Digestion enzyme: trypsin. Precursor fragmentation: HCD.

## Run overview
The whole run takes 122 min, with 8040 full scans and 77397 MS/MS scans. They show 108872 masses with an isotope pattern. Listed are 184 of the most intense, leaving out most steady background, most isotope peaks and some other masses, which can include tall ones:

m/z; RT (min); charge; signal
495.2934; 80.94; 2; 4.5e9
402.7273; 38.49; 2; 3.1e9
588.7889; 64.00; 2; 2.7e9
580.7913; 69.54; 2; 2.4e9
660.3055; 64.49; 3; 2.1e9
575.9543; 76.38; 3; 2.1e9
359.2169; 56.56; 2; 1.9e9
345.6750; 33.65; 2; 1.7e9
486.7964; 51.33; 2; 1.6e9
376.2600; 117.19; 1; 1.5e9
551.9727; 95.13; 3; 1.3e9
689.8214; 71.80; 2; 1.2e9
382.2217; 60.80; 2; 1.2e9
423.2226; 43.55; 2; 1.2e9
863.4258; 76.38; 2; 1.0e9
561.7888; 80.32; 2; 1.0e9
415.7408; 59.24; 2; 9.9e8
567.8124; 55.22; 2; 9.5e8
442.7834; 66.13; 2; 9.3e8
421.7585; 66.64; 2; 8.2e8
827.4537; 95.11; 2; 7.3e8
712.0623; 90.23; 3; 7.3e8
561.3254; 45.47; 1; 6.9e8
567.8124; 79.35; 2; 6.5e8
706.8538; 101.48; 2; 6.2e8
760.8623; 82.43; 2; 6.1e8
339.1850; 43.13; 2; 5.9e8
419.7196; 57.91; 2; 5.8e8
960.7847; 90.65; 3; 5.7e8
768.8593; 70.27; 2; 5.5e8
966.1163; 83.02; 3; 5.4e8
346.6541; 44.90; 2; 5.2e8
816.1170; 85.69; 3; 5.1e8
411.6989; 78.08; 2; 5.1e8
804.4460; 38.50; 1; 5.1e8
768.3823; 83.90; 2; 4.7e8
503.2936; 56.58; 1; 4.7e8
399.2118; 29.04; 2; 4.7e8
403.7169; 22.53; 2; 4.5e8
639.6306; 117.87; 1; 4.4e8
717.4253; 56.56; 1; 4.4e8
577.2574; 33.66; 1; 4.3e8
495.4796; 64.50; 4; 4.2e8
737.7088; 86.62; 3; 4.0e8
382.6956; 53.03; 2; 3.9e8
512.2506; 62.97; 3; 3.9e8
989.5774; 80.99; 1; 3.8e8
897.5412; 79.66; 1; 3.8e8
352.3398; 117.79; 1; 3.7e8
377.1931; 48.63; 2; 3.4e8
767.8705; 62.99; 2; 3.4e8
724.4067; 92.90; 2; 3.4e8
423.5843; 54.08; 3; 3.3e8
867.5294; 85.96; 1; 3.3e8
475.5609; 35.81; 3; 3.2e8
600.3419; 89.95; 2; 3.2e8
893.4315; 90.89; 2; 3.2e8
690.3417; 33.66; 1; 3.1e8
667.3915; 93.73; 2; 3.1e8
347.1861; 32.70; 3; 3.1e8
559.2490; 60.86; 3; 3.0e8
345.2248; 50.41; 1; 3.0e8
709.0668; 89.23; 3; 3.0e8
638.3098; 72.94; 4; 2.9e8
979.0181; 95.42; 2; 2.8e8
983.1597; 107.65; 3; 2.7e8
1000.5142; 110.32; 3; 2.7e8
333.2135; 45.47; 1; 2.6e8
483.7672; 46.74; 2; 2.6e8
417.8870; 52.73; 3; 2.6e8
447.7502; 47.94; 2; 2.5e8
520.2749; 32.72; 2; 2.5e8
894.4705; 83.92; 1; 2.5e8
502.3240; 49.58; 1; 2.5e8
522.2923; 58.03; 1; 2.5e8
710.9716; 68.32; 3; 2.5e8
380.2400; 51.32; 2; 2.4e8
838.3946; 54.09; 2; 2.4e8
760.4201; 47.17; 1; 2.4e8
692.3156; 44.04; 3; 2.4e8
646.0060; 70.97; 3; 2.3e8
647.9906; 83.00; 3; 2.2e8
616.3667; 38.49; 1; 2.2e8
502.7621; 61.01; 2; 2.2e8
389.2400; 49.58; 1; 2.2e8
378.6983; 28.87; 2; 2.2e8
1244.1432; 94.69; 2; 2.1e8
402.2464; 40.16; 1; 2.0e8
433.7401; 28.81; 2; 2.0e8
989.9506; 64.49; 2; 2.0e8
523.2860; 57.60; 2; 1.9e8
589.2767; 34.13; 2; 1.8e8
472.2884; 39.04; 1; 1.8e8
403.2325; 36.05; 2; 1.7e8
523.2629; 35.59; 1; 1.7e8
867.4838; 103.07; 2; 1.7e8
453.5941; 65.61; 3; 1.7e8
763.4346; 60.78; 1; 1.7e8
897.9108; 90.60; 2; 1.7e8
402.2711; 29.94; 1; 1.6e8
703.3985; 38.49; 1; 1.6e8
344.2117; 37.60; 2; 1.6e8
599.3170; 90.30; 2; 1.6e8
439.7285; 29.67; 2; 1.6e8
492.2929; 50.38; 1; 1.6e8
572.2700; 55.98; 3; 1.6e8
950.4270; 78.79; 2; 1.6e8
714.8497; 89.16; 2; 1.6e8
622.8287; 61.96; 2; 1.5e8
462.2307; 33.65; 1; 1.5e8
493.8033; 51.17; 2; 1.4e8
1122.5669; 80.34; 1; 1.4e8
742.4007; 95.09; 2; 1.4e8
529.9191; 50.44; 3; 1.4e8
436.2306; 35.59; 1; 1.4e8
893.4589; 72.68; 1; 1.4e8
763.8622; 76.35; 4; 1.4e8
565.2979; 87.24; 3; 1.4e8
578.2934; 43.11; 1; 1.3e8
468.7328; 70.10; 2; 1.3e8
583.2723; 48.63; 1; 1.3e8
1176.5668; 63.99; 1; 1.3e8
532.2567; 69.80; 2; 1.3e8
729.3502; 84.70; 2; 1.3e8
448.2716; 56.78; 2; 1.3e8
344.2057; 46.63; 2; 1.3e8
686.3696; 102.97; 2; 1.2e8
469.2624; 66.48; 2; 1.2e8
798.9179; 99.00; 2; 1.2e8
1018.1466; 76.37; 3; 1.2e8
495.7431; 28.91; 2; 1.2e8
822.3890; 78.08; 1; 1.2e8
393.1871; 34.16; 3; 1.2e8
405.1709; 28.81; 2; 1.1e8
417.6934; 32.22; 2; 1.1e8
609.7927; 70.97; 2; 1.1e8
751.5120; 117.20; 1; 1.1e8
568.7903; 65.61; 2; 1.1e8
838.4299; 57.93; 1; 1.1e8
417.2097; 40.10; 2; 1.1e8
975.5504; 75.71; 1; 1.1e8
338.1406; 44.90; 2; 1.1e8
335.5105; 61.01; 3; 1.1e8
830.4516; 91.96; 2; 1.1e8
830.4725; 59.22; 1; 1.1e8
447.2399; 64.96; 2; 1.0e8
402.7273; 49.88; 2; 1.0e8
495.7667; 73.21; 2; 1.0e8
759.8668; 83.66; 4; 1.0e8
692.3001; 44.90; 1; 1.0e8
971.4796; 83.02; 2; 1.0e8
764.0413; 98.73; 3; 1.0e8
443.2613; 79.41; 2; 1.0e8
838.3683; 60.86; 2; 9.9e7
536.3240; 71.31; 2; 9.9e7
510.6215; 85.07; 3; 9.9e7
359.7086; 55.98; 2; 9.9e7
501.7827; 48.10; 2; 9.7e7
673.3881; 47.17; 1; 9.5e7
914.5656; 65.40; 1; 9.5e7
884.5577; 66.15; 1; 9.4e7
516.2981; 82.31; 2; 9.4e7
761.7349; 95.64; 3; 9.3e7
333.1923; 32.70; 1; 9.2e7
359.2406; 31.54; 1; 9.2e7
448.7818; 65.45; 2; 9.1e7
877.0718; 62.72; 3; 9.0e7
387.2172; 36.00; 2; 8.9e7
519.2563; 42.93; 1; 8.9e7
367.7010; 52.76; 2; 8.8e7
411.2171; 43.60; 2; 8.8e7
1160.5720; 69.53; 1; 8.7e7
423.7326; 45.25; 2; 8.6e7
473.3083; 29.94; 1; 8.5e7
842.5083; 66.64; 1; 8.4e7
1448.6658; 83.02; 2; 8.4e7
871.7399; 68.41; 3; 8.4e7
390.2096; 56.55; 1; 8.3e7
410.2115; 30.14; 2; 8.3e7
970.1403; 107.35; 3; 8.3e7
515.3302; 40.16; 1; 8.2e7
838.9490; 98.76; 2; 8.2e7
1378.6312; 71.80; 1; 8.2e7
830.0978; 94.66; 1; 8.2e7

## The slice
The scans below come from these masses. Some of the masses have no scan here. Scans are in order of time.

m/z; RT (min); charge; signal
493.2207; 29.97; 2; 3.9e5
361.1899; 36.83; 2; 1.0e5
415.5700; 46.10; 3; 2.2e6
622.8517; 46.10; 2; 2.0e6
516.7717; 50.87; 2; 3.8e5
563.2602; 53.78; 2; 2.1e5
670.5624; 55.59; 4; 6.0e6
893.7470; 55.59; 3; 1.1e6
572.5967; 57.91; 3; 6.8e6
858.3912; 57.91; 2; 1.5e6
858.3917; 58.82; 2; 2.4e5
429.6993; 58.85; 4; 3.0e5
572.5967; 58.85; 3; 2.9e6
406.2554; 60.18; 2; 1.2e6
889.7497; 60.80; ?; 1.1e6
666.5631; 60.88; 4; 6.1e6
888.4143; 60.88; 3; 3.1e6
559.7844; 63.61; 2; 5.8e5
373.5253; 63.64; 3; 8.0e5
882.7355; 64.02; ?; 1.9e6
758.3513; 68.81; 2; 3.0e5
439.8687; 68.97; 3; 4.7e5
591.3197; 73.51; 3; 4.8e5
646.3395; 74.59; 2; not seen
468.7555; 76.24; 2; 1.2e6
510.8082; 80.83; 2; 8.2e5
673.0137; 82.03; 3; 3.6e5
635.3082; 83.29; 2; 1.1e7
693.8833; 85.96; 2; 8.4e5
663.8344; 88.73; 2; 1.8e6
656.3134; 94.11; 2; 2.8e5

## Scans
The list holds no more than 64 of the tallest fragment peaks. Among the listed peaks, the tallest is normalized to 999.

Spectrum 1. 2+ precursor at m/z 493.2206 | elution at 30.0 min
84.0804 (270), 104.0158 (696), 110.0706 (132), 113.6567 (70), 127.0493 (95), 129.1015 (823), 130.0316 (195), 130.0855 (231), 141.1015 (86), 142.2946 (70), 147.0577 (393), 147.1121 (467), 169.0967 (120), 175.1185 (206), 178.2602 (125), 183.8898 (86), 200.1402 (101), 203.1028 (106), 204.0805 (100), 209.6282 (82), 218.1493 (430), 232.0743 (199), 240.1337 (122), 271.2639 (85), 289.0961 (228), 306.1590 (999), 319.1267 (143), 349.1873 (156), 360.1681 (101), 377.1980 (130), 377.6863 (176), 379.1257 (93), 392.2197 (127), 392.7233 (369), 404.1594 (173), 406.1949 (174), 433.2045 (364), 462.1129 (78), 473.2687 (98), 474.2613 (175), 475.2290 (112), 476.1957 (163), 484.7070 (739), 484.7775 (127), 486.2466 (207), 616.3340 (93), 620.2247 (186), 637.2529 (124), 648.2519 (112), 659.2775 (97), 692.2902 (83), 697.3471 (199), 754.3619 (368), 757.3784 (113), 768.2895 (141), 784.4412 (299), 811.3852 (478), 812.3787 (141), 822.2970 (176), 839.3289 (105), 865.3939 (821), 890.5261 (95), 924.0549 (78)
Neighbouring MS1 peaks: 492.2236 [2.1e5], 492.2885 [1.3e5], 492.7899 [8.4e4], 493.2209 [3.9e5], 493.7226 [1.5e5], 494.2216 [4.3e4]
Match: C[+71.0371]GGPNHMAK [very likely]
Annotated peaks:
- Imm-K-NH3, 84.0804
- Imm-H, 110.0706
- y1-H2O, 129.1015
- y1-NH3, 130.0855
- a1, 147.0577
- y1, 147.1121
- y2-H2O, 200.1402
- a2, 204.0805
- y2, 218.1493
- b2, 232.0743
- b3, 289.0961
- b6++, 319.1267
- y3, 349.1873
- y7++, 377.6863
- y8++, 406.1949
- p-NH3++, 484.7070
- y4, 486.2466
- b6-NH3, 620.2247
- b6, 637.2529
- y6, 697.3471
- y7, 754.3619
- b7, 768.2895
- y8, 811.3852
- b8-NH3, 822.2970
- b8, 839.3289

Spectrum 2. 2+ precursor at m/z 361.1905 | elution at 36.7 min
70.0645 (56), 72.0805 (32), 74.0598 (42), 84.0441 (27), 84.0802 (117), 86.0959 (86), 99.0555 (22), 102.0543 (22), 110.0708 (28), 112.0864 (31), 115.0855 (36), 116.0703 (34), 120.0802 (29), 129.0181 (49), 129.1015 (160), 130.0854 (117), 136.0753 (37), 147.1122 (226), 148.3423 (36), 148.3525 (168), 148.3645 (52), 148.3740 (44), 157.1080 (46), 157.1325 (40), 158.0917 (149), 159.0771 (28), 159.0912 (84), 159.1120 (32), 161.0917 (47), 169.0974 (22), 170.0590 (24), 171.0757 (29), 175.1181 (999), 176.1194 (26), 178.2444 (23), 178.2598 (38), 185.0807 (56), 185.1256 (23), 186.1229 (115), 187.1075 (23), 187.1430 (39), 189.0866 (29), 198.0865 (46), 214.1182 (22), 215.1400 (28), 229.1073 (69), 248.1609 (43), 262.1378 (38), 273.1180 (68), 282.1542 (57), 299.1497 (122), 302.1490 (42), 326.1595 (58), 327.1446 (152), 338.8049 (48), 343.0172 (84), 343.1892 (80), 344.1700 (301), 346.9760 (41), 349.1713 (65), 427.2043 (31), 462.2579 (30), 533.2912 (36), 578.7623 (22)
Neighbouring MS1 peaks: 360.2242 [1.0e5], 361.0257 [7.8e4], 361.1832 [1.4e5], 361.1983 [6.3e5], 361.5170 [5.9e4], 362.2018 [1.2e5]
Match: TSALSDK [very likely]
Annotated peaks:
- a1, 74.0598
- Imm-K-NH3, 84.0802
- Imm-L/I, 86.0959
- y1-H2O, 129.1015
- y1-NH3, 130.0854
- y1, 147.1122
- a2, 161.0917
- b2-H2O, 171.0757
- b2, 189.0866
- y2, 262.1378
- y6-NH3++, 302.1490
- y3, 349.1713
- y4, 462.2579
- y5, 533.2912

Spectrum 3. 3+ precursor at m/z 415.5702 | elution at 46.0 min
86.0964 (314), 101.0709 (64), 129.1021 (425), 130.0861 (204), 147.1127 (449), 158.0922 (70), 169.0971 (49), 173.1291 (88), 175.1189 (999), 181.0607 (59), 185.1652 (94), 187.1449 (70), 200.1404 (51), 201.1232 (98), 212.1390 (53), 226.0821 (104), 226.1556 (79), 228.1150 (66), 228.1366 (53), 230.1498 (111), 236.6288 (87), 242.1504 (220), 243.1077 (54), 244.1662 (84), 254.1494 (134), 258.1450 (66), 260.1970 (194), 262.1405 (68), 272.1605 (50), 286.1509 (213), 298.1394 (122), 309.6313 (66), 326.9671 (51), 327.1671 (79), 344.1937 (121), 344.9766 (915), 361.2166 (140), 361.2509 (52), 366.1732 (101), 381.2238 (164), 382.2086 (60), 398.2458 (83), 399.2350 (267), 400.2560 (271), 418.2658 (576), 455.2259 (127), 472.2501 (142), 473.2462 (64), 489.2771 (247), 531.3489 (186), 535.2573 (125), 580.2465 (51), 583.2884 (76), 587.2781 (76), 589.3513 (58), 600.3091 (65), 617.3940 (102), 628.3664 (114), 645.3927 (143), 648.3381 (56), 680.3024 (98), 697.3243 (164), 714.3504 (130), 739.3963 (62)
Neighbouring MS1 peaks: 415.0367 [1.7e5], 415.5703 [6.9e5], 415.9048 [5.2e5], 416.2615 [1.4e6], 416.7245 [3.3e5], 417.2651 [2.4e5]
Match: KTNQQNLGTIK [near certain]
Annotated peaks:
- Imm-L/I, 86.0964
- Imm-Q, 101.0709
- y1-H2O, 129.1021
- y1-NH3, 130.0861
- y1, 147.1127
- y4-NH3++, 201.1232
- b2-H2O, 212.1390
- b4-NH3++, 228.1150
- b2, 230.1498
- b4++, 236.6288
- internal LGT-H2O, 254.1494
- y2, 260.1970
- internal LGT, 272.1605
- b3-NH3, 327.1671
- b3, 344.1937
- y4-H2O, 400.2560
- y4, 418.2658
- b4-NH3, 455.2259
- b4, 472.2501
- y5, 531.3489
- b5-NH3, 583.2884
- b5, 600.3091
- y6-NH3, 628.3664
- y6, 645.3927
- b6-NH3, 697.3243
- b6, 714.3504

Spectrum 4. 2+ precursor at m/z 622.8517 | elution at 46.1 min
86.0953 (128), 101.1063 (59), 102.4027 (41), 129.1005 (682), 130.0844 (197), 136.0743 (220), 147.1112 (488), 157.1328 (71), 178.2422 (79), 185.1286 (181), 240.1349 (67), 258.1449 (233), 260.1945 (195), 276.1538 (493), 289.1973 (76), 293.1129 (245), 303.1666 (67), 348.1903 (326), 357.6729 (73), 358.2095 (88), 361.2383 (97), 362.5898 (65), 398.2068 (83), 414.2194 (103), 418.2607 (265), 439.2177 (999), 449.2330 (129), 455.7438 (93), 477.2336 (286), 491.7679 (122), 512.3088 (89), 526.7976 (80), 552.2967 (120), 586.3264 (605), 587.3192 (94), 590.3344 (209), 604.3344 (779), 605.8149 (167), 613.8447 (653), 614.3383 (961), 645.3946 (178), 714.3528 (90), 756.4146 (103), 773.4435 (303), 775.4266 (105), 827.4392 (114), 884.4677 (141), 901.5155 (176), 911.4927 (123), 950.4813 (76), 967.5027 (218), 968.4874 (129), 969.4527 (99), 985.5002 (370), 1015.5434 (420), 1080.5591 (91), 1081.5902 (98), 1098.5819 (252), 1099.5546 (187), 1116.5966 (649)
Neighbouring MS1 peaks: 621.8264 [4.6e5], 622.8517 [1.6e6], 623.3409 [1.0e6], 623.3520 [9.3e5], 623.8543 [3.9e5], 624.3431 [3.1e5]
Same neutral mass as scan 3, in a different charge state and at about the same time. Recurring here: that scan's b6, y1, y2, y4 and y6.
Match: KTNQQNLGTIK [near certain]
Annotated peaks:
- Imm-L/I, 86.0953
- a1, 101.1063
- y1-H2O, 129.1005
- y1-NH3, 130.0844
- y1, 147.1112
- y2, 260.1945
- b6++, 357.6729
- y3, 361.2383
- b7++, 414.2194
- y4, 418.2607
- p-H2O++, 613.8447
- p-NH3++, 614.3383
- y6, 645.3946
- b6, 714.3528
- y7-NH3, 756.4146
- y7, 773.4435
- b7, 827.4392
- b8, 884.4677
- y8, 901.5155
- b9-H2O, 967.5027
- b9-NH3, 968.4874
- b9, 985.5002
- y9, 1015.5434
- b10-H2O, 1080.5591
- b10, 1098.5819
- y10-NH3, 1099.5546
- y10, 1116.5966

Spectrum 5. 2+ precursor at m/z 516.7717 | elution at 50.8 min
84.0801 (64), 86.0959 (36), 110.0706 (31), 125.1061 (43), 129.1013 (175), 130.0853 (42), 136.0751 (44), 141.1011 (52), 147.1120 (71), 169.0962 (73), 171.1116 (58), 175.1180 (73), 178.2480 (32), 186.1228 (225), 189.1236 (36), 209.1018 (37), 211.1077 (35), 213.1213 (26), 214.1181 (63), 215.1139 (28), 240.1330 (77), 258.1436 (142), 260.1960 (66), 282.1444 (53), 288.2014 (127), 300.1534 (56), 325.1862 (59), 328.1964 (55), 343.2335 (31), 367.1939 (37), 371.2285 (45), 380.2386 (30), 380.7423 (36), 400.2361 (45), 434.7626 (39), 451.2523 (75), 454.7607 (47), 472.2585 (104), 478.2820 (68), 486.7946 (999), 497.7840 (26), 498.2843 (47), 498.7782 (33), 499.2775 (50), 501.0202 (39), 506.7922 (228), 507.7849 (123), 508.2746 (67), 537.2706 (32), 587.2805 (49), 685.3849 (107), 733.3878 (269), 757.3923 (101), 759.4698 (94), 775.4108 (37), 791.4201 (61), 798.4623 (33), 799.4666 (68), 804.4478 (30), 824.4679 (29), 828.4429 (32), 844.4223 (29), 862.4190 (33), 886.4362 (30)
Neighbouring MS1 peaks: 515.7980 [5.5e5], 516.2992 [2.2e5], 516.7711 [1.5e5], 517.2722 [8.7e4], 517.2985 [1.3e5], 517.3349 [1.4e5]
Match: K[+42.0106]EPVQFDK [toss-up]; alternatively [+42.0106]-KEPVQFDK [long shot]
Same sequence; the site is what is uncertain.
Annotated peaks, assuming the first:
- Imm-K-NH3, 84.0801
- y1-H2O, 129.1013
- y1-NH3, 130.0853
- y1, 147.1120
- b4-NH3++, 240.1330
- b2-H2O, 282.1444
- b2, 300.1534
- y6++, 367.1939
- y4, 537.2706
- y6, 733.3878
- y7-H2O, 844.4223
- y7, 862.4190
- b7, 886.4362

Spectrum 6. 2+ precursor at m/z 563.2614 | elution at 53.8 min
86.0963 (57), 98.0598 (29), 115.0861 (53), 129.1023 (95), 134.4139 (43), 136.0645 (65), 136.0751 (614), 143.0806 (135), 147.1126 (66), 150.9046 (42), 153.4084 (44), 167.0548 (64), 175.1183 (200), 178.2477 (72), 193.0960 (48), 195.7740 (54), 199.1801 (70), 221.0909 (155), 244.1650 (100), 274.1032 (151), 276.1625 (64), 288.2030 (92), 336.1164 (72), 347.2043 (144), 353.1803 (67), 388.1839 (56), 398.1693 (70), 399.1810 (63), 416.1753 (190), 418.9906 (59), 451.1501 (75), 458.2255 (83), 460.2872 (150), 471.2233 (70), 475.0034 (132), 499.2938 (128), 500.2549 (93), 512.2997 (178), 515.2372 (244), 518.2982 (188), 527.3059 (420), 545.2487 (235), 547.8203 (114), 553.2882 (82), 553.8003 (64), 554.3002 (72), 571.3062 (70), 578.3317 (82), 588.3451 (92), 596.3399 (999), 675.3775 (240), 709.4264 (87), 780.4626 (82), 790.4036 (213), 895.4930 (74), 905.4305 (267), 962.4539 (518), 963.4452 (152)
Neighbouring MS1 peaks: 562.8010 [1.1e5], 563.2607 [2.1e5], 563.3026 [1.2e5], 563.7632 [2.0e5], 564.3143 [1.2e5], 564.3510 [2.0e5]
Match: YGN[+0.9840]DSQLATR [near certain]
Annotated peaks:
- Imm-L/I, 86.0963
- Imm-Y, 136.0751
- y1, 175.1183
- a2, 193.0960
- b2, 221.0909
- y2, 276.1625
- b3, 336.1164
- y3, 347.2043
- b4, 451.1501
- y4, 460.2872
- y5, 588.3451
- y6, 675.3775
- y7, 790.4036
- y8, 905.4305
- y9, 962.4539

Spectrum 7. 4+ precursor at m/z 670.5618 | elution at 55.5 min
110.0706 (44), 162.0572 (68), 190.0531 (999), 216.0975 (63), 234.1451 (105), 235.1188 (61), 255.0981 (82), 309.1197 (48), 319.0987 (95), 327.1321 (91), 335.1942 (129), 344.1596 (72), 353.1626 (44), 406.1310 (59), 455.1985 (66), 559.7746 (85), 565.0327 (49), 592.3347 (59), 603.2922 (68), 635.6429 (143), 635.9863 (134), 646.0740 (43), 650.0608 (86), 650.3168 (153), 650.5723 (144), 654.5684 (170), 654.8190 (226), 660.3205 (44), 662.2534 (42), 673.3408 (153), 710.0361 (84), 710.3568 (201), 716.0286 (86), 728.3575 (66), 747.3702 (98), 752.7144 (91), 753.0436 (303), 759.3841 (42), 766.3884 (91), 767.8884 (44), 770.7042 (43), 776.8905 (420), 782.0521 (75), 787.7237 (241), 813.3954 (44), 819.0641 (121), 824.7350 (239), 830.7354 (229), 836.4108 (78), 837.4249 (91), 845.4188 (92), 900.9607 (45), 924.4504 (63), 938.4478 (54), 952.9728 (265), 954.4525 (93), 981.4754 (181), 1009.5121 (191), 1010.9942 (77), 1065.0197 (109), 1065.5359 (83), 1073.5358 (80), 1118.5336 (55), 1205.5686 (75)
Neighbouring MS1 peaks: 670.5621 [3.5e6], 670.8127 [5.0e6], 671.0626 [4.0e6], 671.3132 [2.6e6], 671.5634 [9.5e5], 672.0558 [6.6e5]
Match: [+42.0106]-M[+15.9949]ESQQLSQHPHISHGSAC[+71.0371]ASVTSK [very likely]
Annotated peaks:
- Imm-H, 110.0706
- a1, 162.0572
- b1, 190.0531
- internal SQ, 216.0975
- y2, 234.1451
- internal HP, 235.1188
- b2-CH4SO, 255.0981
- b2, 319.0987
- y3, 335.1942
- internal SQQ, 344.1596
- internal SQH, 353.1626
- b3, 406.1310
- y11++, 559.7746
- y6, 592.3347
- y12++, 603.2922
- y18+++, 635.6429
- p-CH4SO++++, 654.5684
- p-CH4SO++++ M+1, 654.8190
- b5, 662.2534
- y19+++, 673.3408
- y20+++, 716.0286
- y14++, 728.3575
- y7, 766.3884
- y15-H2O++, 767.8884
- y15++, 776.8905
- y22+++, 787.7237
- y23+++, 830.7354
- y16-H2O++, 836.4108
- y8, 837.4249
- y16++, 845.4188
- y9, 924.4504
- y18++, 952.9728
- y10, 981.4754
- y19++, 1009.5121
- y20-NH3++, 1065.0197
- y20++, 1073.5358
- y11, 1118.5336
- y12, 1205.5686

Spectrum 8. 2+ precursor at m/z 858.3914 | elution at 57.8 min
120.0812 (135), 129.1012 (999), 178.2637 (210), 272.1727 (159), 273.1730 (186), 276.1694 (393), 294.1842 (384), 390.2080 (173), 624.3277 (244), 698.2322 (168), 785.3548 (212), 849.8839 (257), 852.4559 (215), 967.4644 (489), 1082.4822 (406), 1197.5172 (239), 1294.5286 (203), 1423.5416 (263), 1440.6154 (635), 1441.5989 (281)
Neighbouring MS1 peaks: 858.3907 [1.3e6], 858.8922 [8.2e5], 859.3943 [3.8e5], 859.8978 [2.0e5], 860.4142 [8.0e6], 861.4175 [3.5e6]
Match: FKNEDN[+0.9840]DEVSDKFK [near certain]
Annotated peaks:
- Imm-F, 120.0812
- y1-H2O, 129.1012
- b2, 276.1694
- y2, 294.1842
- b3, 390.2080
- y5, 624.3277
- p-NH3++, 849.8839
- y7, 852.4559
- y8, 967.4644
- y9, 1082.4822
- y10, 1197.5172
- b11, 1294.5286
- y12, 1440.6154

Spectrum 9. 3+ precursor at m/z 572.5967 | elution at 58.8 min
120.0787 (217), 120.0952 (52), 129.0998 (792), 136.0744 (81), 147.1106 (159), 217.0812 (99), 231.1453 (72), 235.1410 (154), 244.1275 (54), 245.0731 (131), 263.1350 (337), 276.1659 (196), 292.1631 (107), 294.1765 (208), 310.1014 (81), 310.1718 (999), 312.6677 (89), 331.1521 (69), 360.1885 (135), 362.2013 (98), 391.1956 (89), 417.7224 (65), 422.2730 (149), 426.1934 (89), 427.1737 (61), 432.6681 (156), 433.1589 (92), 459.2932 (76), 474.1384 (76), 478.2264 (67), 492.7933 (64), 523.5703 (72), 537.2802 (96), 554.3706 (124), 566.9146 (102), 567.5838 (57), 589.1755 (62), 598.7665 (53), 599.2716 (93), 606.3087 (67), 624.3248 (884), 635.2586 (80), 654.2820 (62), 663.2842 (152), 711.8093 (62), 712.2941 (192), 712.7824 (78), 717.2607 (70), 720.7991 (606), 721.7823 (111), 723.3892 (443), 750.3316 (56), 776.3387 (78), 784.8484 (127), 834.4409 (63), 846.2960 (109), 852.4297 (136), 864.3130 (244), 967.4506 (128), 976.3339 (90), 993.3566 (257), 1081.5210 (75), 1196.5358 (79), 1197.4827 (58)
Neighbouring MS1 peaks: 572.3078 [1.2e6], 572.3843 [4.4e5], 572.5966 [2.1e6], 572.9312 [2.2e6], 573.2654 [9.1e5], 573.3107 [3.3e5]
The same neutral mass as scan 8, at another charge. A modification may sit on another residue here, which would move the fragments between the two sites. Shared peaks include that scan's b2, y2, y5 and y8.
Match: FKN[+0.9840]EDNDEVSDKFK [near certain]
Annotated peaks:
- Imm-F, 120.0787
- y1-H2O, 129.0998
- y1, 147.1106
- internal N[+0.9840]E-CO, 217.0812
- internal KN[+0.9840], 244.1275
- internal N[+0.9840]E, 245.0731
- b2, 276.1659
- y2, 294.1765
- y5++, 312.6677
- y6++, 362.2013
- b3, 391.1956
- y7-H2O++, 417.7224
- y3, 422.2730
- b7++, 432.6681
- internal N[+0.9840]EDN, 474.1384
- internal SDKF, 478.2264
- y13+++, 523.5703
- p-NH3+++, 566.9146
- y10++, 598.7665
- y5-H2O, 606.3087
- y5, 624.3248
- b5, 635.2586
- y11-H2O++, 654.2820
- y11++, 663.2842
- b12++, 711.8093
- y12-NH3++, 712.2941
- y12++, 720.7991
- y6, 723.3892
- b13-H2O++, 776.3387
- y13++, 784.8484
- y7-H2O, 834.4409
- y7, 852.4297
- b7, 864.3130
- y8, 967.4506
- b8-NH3, 976.3339
- b8, 993.3566
- y9, 1081.5210
- y10, 1196.5358

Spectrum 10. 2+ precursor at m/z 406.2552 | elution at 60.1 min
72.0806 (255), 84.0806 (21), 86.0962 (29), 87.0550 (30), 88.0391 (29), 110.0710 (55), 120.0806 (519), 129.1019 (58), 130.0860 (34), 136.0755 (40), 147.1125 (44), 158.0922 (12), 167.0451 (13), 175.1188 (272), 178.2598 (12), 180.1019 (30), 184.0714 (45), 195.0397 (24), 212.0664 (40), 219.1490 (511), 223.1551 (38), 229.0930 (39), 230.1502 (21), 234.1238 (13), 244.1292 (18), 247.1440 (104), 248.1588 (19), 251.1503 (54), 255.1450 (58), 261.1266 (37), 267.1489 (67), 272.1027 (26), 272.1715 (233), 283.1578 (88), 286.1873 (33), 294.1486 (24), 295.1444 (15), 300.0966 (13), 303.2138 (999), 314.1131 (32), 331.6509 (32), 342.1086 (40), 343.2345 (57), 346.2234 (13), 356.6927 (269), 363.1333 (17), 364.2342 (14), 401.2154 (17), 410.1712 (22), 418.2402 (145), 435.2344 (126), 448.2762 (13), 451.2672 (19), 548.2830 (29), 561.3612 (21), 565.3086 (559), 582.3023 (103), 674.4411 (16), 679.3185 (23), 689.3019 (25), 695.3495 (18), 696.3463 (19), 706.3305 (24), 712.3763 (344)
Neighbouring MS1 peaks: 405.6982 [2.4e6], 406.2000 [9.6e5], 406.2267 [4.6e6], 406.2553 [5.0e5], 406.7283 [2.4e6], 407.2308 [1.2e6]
Match: HLISLTK [very likely]
Annotated peaks:
- Imm-K-NH3, 84.0806
- Imm-L/I, 86.0962
- Imm-H, 110.0710
- y1-H2O, 129.1019
- y1-NH3, 130.0860
- y1, 147.1125
- a2, 223.1551
- y2-H2O, 230.1502
- y2, 248.1588
- b2, 251.1503
- y3-H2O, 343.2345
- b3-H2O, 346.2234
- b3, 364.2342
- y4, 448.2762
- b4, 451.2672
- y5, 561.3612
- y6, 674.4411

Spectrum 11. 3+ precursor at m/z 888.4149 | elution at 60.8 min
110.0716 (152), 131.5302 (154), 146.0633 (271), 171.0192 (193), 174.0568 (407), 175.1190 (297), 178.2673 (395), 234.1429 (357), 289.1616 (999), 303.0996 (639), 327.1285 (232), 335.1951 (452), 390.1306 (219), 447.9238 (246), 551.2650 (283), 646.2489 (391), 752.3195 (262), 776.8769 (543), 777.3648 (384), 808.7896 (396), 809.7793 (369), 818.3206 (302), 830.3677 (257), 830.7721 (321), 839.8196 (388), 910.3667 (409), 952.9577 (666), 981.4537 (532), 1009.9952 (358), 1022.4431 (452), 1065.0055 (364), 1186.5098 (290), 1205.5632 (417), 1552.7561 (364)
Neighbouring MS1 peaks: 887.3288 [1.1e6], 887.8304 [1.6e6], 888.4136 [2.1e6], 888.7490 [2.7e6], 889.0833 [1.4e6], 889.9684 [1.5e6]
Compared with scan 7, the neutral mass is about 16.00 Da lighter. Recurring here: scan 7's y2, y3, y10, y12, y15++ and y18++. Moved by the same mass: scan 7's b1 to 174.0568, b2 to 303.0996, b3 to 390.1306, b5 to 646.2489.
Match: [+42.0106]-MESQQLSQHPHISHGSAC[+71.0371]ASVTSK [very likely]
Annotated peaks:
- Imm-H, 110.0716
- a1, 146.0633
- b1, 174.0568
- y2, 234.1429
- b2, 303.0996
- y3, 335.1951
- b3, 390.1306
- b5, 646.2489
- y15++, 776.8769
- y18++, 952.9577
- y10, 981.4537
- y20-NH3++, 1065.0055
- y12, 1205.5632
- y15, 1552.7561

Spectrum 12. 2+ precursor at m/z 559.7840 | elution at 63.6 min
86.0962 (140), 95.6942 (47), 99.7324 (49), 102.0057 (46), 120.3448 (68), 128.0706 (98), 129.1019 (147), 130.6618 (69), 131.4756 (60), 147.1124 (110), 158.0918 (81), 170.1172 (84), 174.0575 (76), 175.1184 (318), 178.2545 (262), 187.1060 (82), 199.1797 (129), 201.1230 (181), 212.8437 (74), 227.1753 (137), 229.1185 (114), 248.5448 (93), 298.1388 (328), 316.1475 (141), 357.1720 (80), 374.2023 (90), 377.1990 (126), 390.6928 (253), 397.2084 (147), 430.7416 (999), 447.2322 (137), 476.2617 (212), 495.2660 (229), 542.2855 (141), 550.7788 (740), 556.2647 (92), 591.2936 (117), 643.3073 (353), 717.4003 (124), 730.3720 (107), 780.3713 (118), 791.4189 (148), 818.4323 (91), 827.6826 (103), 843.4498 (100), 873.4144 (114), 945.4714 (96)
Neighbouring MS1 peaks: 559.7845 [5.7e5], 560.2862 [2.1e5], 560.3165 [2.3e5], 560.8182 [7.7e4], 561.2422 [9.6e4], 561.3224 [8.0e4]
Match: EELRDVMAR [near certain]
Annotated peaks:
- Imm-L/I, 86.0962
- y1-NH3, 158.0918
- y1, 175.1184
- y6++, 374.2023
- y3, 377.1990
- y7++, 430.7416
- y4, 476.2617
- y8++, 495.2660
- p-H2O++, 550.7788
- y5, 591.2936
- b5, 643.3073
- y6-NH3, 730.3720
- y7-NH3, 843.4498
- b7, 873.4144

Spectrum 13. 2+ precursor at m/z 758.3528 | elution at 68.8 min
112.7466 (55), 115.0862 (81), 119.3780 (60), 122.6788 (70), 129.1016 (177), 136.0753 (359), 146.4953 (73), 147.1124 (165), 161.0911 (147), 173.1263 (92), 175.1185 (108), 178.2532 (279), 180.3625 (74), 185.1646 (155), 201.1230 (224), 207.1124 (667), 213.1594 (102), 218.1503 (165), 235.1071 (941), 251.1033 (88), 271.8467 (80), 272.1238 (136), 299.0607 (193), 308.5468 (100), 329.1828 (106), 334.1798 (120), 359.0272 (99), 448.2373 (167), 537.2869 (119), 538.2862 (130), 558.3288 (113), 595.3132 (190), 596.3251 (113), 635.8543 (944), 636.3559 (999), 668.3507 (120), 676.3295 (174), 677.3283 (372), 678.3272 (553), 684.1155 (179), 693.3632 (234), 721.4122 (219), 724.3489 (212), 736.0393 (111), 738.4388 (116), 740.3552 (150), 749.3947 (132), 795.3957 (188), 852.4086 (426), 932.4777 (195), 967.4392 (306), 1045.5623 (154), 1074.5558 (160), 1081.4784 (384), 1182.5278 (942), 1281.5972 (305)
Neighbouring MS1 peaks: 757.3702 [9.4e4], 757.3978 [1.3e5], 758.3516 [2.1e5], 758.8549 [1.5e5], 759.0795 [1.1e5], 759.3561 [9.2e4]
Match: AYVTNDGAEFTEAK [near certain]
Annotated peaks:
- y1-H2O, 129.1016
- Imm-Y, 136.0753
- y1, 147.1124
- y2-NH3, 201.1230
- a2, 207.1124
- y2, 218.1503
- b2, 235.1071
- y3-H2O, 329.1828
- b3, 334.1798
- y4, 448.2373
- y5, 595.3132
- y6, 724.3489
- y7, 795.3957
- y8, 852.4086
- y9, 967.4392
- y10, 1081.4784
- y11, 1182.5278
- y12, 1281.5972

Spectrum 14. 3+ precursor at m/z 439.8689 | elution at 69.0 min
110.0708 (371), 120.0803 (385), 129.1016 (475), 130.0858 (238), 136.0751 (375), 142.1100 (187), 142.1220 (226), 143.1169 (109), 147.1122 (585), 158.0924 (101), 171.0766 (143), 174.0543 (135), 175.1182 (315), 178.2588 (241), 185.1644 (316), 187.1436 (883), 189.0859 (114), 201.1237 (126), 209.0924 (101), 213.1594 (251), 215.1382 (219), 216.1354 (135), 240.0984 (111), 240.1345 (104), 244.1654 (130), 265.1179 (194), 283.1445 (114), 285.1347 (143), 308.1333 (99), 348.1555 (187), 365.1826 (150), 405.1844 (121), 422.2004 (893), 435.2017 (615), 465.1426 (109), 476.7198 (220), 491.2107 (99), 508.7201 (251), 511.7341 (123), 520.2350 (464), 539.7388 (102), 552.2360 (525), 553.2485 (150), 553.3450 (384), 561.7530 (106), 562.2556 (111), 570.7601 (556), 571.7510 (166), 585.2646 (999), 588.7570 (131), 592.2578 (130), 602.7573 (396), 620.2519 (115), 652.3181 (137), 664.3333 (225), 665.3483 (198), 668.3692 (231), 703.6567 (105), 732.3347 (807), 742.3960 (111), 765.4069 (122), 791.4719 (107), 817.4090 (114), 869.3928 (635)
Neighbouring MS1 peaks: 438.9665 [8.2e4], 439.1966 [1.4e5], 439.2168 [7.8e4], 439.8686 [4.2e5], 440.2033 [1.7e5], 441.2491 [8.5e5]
Match: LTSM[+15.9949]HFYGW[+31.9898]K [toss-up]; alternatively ITSM[+15.9949]HFYGW[+31.9898]K [toss-up]
These differ only by I and L, which have the same mass.
Annotated peaks, assuming the first:
- Imm-H, 110.0708
- Imm-F, 120.0803
- y1-H2O, 129.1016
- y1-NH3, 130.0858
- Imm-Y, 136.0751
- y1, 147.1122
- internal TS-H2O, 171.0766
- a2, 187.1436
- internal TS, 189.0859
- b2, 215.1382
- internal HF, 285.1347
- y2-NH3, 348.1555
- y2, 365.1826
- y3, 422.2004
- y6++, 435.2017
- y7-CH4SO++, 476.7198
- y7++, 508.7201
- y8-CH4SO++, 520.2350
- y8++, 552.2360
- y9-CH4SO++, 570.7601
- y4, 585.2646
- y9++, 602.7573
- y5, 732.3347
- y6, 869.3928

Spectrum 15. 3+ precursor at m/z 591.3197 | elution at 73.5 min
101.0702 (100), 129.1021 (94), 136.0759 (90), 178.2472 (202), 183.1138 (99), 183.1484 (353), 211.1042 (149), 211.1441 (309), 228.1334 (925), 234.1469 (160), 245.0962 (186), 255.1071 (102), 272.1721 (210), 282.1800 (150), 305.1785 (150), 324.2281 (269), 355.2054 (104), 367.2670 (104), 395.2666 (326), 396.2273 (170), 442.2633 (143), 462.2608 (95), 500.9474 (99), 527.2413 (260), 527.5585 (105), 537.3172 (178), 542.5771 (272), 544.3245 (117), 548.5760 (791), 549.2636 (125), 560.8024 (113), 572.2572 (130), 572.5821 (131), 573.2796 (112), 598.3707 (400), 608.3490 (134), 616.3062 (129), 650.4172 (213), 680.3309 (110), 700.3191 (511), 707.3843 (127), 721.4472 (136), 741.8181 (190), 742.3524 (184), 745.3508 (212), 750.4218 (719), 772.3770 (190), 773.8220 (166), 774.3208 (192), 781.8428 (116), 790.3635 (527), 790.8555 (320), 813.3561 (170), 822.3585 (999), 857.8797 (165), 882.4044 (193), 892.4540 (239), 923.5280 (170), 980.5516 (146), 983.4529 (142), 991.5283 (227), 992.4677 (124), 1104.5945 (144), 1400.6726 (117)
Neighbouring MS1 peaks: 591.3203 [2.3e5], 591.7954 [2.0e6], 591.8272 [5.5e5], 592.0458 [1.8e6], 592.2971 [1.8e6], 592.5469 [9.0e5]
Match: GSQPGLQLVGQYSGKPR [very likely]
Annotated peaks:
- Imm-Q, 101.0702
- Imm-Y, 136.0759
- b3-H2O, 255.1071
- y2, 272.1721
- y5, 544.3245
- y6, 707.3843
- y14++, 750.4218
- y8, 892.4540
- y9, 991.5283
- y10, 1104.5945

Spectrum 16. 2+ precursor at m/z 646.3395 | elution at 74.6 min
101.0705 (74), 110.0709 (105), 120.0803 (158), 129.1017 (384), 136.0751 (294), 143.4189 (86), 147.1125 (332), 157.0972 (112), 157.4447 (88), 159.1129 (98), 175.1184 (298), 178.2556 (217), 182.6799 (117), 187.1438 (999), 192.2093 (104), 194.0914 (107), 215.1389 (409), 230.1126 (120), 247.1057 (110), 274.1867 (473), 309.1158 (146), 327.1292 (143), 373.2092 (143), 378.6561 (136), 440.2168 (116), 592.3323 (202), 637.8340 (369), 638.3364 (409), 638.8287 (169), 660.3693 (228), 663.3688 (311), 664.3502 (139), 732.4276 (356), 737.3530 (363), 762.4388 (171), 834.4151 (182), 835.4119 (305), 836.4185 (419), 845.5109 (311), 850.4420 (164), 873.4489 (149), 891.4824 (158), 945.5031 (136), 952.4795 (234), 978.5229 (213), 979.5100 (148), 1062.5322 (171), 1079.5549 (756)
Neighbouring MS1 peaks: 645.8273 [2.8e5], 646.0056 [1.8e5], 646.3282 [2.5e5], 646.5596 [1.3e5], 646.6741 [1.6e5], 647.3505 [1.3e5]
Match: no confident match

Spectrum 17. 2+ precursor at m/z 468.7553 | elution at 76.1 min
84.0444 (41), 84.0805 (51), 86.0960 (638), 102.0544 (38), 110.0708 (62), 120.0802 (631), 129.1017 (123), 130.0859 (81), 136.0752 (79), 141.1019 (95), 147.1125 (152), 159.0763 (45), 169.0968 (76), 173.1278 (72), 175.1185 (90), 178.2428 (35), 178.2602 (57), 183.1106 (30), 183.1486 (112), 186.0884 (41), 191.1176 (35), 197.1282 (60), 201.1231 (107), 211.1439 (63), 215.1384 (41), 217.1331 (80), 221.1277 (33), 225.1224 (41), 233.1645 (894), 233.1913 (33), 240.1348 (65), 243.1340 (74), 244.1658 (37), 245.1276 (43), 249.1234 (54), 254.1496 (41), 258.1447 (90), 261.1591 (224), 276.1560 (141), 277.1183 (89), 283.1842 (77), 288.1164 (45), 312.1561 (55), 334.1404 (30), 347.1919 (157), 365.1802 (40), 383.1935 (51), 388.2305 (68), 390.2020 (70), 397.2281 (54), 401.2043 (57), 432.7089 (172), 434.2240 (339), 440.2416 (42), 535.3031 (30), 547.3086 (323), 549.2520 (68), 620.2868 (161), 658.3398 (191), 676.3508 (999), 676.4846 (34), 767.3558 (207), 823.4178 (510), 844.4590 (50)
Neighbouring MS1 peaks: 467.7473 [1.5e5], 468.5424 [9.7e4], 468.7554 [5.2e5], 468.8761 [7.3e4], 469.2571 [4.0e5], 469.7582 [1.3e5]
Match: LFEISAEK [near certain]
Annotated peaks:
- Imm-E-H2O, 84.0444
- Imm-K-NH3, 84.0805
- Imm-L/I, 86.0960
- Imm-E, 102.0544
- Imm-F, 120.0802
- y1-H2O, 129.1017
- y1-NH3, 130.0859
- y1, 147.1125
- internal SA, 159.0763
- internal IS-CO, 173.1278
- internal IS-H2O, 183.1106
- internal IS, 201.1231
- internal EI-CO, 215.1384
- internal EI-H2O, 225.1224
- a2, 233.1645
- internal EI, 243.1340
- internal FE-CO, 249.1234
- y2-H2O, 258.1447
- b2, 261.1591
- y2, 276.1560
- internal FE, 277.1183
- internal SAE, 288.1164
- y3, 347.1919
- b3, 390.2020
- internal EISA, 401.2043
- y4, 434.2240
- y5, 547.3086
- y6-H2O, 658.3398
- y6, 676.3508
- y7, 823.4178

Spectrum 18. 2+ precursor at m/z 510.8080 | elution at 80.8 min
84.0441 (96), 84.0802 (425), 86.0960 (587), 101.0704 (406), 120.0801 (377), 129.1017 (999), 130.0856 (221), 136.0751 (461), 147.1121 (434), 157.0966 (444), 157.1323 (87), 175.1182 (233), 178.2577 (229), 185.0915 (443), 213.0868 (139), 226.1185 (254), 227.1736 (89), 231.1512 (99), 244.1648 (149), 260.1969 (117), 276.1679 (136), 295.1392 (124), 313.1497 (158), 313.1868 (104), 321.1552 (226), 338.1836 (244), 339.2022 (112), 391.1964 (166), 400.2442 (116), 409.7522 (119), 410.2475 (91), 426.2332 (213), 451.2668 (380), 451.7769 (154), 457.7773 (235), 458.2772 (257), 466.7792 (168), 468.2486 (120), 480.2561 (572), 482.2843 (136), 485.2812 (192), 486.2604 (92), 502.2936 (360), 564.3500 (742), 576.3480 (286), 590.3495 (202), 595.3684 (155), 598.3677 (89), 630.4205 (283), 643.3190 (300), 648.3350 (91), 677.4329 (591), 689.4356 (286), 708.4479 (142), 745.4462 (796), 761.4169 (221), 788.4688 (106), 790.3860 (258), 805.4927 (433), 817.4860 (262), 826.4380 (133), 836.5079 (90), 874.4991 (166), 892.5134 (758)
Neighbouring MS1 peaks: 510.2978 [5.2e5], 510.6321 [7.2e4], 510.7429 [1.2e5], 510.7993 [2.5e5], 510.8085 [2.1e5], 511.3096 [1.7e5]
Match: KFN[+0.9840]GLSLIK [near certain]
Annotated peaks:
- Imm-K-NH3, 84.0802
- Imm-L/I, 86.0960
- Imm-F, 120.0801
- y1-H2O, 129.1017
- y1-NH3, 130.0856
- y1, 147.1121
- y2, 260.1969
- b2, 276.1679
- b3, 391.1964
- p-NH3++, 502.2936
- y6, 630.4205
- b6, 648.3350
- y7, 745.4462
- b7, 761.4169
- b8, 874.4991
- y8, 892.5134

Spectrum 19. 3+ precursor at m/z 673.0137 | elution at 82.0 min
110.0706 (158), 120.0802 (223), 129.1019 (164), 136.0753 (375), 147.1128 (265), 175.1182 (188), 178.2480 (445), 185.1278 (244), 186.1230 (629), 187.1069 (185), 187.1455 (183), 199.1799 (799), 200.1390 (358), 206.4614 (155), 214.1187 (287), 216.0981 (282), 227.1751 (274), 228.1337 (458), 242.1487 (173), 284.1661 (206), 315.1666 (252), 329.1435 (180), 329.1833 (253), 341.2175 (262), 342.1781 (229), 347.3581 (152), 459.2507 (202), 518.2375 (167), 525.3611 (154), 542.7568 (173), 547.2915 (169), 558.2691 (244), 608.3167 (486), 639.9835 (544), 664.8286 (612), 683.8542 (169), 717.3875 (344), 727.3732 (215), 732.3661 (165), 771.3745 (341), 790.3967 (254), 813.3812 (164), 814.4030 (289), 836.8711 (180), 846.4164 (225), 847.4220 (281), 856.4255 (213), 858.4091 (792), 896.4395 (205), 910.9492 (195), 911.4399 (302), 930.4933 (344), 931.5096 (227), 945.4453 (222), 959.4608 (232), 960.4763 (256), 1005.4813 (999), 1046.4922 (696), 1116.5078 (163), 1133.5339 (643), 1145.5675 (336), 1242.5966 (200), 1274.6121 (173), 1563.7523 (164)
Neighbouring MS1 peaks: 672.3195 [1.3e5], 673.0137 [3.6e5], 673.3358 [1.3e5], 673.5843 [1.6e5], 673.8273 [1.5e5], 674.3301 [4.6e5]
Match: IINLTSTEVTMSNDTIHK [near certain]
Annotated peaks:
- Imm-H, 110.0706
- y1-H2O, 129.1019
- y1, 147.1128
- a2, 199.1799
- b2, 227.1751
- internal NLT, 329.1833
- b3, 341.2175
- y6, 727.3732
- y7, 814.4030
- y8, 945.4453
- y9, 1046.4922
- y10, 1145.5675
- y11, 1274.6121

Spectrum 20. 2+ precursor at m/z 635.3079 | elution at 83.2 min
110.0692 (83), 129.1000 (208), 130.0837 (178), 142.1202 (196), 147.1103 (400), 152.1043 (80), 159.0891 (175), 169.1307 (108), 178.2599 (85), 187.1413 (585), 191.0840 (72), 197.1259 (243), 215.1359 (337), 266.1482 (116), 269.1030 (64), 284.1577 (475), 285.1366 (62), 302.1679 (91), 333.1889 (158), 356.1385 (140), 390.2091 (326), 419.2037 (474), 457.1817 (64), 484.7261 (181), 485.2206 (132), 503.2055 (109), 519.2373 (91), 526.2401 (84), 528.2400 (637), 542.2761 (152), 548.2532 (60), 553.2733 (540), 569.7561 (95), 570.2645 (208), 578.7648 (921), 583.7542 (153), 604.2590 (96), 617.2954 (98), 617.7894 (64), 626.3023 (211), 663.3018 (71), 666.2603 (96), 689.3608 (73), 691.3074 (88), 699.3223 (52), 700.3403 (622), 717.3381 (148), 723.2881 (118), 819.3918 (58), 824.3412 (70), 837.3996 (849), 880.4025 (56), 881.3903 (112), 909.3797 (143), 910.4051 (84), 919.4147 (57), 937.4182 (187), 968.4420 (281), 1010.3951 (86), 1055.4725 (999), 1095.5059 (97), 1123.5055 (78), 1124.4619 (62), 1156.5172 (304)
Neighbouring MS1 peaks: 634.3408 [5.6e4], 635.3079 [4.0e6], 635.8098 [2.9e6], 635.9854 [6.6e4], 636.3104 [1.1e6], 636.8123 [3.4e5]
Match: LTSMHFYGWK [toss-up]; alternatively ITSMHFYGWK [toss-up]
These differ only by I and L, which have the same mass.
Annotated peaks, assuming the first:
- Imm-H, 110.0692
- y1-H2O, 129.1000
- y1-NH3, 130.0837
- y1, 147.1103
- Imm-W, 159.0891
- a2, 187.1413
- b2-H2O, 197.1259
- b2, 215.1359
- internal MH, 269.1030
- b3-H2O, 284.1577
- b3, 302.1679
- y2, 333.1889
- internal SMH, 356.1385
- y3, 390.2091
- y6++, 419.2037
- internal TSMH, 457.1817
- y7++, 484.7261
- internal SMHF, 503.2055
- y8-H2O++, 519.2373
- y8++, 528.2400
- a5, 542.2761
- y4, 553.2733
- y9-H2O++, 569.7561
- b5, 570.2645
- y9++, 578.7648
- p-H2O++, 626.3023
- b6-H2O, 699.3223
- y5, 700.3403
- b6, 717.3381
- y6, 837.3996
- b7, 880.4025
- b8-H2O, 919.4147
- b8, 937.4182
- y7, 968.4420
- y8, 1055.4725
- a9, 1095.5059
- b9, 1123.5055
- y9, 1156.5172

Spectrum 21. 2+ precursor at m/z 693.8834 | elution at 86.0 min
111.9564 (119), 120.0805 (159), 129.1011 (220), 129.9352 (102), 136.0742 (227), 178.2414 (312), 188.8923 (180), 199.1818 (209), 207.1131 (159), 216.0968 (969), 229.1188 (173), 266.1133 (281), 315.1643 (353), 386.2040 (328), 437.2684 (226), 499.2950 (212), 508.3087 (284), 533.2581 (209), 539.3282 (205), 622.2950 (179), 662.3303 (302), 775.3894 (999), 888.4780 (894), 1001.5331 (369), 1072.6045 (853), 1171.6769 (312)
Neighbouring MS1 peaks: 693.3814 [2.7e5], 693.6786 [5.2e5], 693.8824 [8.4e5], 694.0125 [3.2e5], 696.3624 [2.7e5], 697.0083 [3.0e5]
Match: SQVALILETGEAR [near certain]
Annotated peaks:
- b2, 216.0968
- b3, 315.1643
- b4, 386.2040
- b5, 499.2950
- y5, 533.2581
- y7, 775.3894
- y8, 888.4780
- y10, 1072.6045
- y11, 1171.6769

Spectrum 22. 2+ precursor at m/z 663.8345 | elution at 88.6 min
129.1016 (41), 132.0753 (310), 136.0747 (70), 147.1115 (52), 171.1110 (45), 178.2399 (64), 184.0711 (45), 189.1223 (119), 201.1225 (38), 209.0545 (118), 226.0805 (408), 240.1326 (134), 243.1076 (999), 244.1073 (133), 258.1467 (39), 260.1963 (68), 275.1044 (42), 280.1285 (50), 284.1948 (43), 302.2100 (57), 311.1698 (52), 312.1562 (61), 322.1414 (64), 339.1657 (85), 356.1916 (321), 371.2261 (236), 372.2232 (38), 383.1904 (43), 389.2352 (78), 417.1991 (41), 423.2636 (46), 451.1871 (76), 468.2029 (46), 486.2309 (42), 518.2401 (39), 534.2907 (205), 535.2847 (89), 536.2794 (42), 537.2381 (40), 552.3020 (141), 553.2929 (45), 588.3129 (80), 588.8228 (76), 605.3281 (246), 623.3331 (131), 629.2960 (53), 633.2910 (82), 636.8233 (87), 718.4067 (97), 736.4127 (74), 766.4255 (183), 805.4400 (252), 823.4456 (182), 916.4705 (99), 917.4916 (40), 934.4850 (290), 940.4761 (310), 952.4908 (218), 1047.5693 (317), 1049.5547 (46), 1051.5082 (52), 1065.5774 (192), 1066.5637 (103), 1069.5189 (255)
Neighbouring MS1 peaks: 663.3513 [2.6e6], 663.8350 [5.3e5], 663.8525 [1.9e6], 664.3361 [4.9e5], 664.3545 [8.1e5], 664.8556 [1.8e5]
Match: GSIEC[+71.0371]TIEYLK [very likely]
Annotated peaks:
- y1-H2O, 129.1016
- Imm-Y, 136.0747
- y1, 147.1115
- b3-H2O, 240.1326
- b3, 258.1467
- y2, 260.1963
- y3, 423.2636
- y4-H2O, 534.2907
- y4-NH3, 535.2847
- y4, 552.3020
- y6, 766.4255
- y7, 940.4761
- y8-H2O, 1051.5082
- y8, 1069.5189

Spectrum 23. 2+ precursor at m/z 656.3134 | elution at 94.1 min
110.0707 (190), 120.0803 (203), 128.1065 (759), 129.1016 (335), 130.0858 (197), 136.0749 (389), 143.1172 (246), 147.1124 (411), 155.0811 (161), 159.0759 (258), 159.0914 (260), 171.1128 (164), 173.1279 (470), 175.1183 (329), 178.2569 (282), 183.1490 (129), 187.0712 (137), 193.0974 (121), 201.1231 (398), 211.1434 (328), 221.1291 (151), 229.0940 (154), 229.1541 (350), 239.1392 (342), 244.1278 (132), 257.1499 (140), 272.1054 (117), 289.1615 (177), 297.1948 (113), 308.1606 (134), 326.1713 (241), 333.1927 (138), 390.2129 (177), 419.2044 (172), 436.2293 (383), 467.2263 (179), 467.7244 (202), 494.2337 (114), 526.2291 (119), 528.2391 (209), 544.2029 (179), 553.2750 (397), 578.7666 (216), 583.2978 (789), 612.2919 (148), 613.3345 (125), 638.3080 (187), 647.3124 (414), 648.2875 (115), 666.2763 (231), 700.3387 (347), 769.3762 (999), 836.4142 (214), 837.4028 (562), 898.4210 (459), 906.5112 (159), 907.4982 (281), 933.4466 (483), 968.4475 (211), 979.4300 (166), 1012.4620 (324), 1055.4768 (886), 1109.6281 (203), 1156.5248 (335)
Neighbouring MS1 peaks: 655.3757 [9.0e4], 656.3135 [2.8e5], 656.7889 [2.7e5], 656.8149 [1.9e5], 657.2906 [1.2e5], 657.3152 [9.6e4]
Match: [+42.0106]-LTSMHFYGWK [toss-up]; alternatively [+42.0106]-ITSMHFYGWK [toss-up]
These differ only by I and L, which have the same mass.
Annotated peaks, assuming the first:
- Imm-H, 110.0707
- Imm-F, 120.0803
- a1, 128.1065
- y1-H2O, 129.1016
- y1-NH3, 130.0858
- Imm-Y, 136.0749
- y1, 147.1124
- Imm-W, 159.0914
- a2, 229.1541
- b2-H2O, 239.1392
- b2, 257.1499
- b3-H2O, 326.1713
- y2, 333.1927
- y3, 390.2129
- y6++, 419.2044
- y8++, 528.2391
- y4, 553.2750
- y9++, 578.7666
- p-H2O++, 647.3124
- y5, 700.3387
- y6, 837.4028
- y7, 968.4475
- b8, 979.4300
- y8, 1055.4768
- y9, 1156.5248

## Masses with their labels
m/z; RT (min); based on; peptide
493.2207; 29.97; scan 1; C[+71.0371]GGPNHMAK
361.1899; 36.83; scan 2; TSALSDK
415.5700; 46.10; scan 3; KTNQQNLGTIK
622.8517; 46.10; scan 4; KTNQQNLGTIK
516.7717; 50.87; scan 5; K[+42.0106]EPVQFDK (site uncertain)
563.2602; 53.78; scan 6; YGN[+0.9840]DSQLATR
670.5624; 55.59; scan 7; [+42.0106]-M[+15.9949]ESQQLSQHPHISHGSAC[+71.0371]ASVTSK
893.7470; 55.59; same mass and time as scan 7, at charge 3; [+42.0106]-M[+15.9949]ESQQLSQHPHISHGSAC[+71.0371]ASVTSK
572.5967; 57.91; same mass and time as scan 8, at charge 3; FKNEDN[+0.9840]DEVSDKFK
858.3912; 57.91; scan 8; FKNEDN[+0.9840]DEVSDKFK
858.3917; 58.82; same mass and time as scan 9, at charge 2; FKN[+0.9840]EDNDEVSDKFK
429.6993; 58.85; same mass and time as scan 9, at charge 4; FKN[+0.9840]EDNDEVSDKFK
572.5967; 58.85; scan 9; FKN[+0.9840]EDNDEVSDKFK
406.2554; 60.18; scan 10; HLISLTK
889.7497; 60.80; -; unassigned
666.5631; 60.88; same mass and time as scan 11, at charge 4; [+42.0106]-MESQQLSQHPHISHGSAC[+71.0371]ASVTSK
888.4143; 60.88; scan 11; [+42.0106]-MESQQLSQHPHISHGSAC[+71.0371]ASVTSK
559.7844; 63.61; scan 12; EELRDVMAR
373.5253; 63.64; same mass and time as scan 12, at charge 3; EELRDVMAR
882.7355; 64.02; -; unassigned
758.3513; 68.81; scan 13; AYVTNDGAEFTEAK
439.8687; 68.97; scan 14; LTSM[+15.9949]HFYGW[+31.9898]K (I or L uncertain)
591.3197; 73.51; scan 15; GSQPGLQLVGQYSGKPR
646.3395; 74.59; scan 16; unassigned
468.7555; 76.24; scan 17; LFEISAEK
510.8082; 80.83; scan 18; KFN[+0.9840]GLSLIK
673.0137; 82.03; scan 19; IINLTSTEVTMSNDTIHK
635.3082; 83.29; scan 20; LTSMHFYGWK (I or L uncertain)
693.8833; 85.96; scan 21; SQVALILETGEAR
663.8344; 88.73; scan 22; GSIEC[+71.0371]TIEYLK
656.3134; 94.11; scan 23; [+42.0106]-LTSMHFYGWK (I or L uncertain)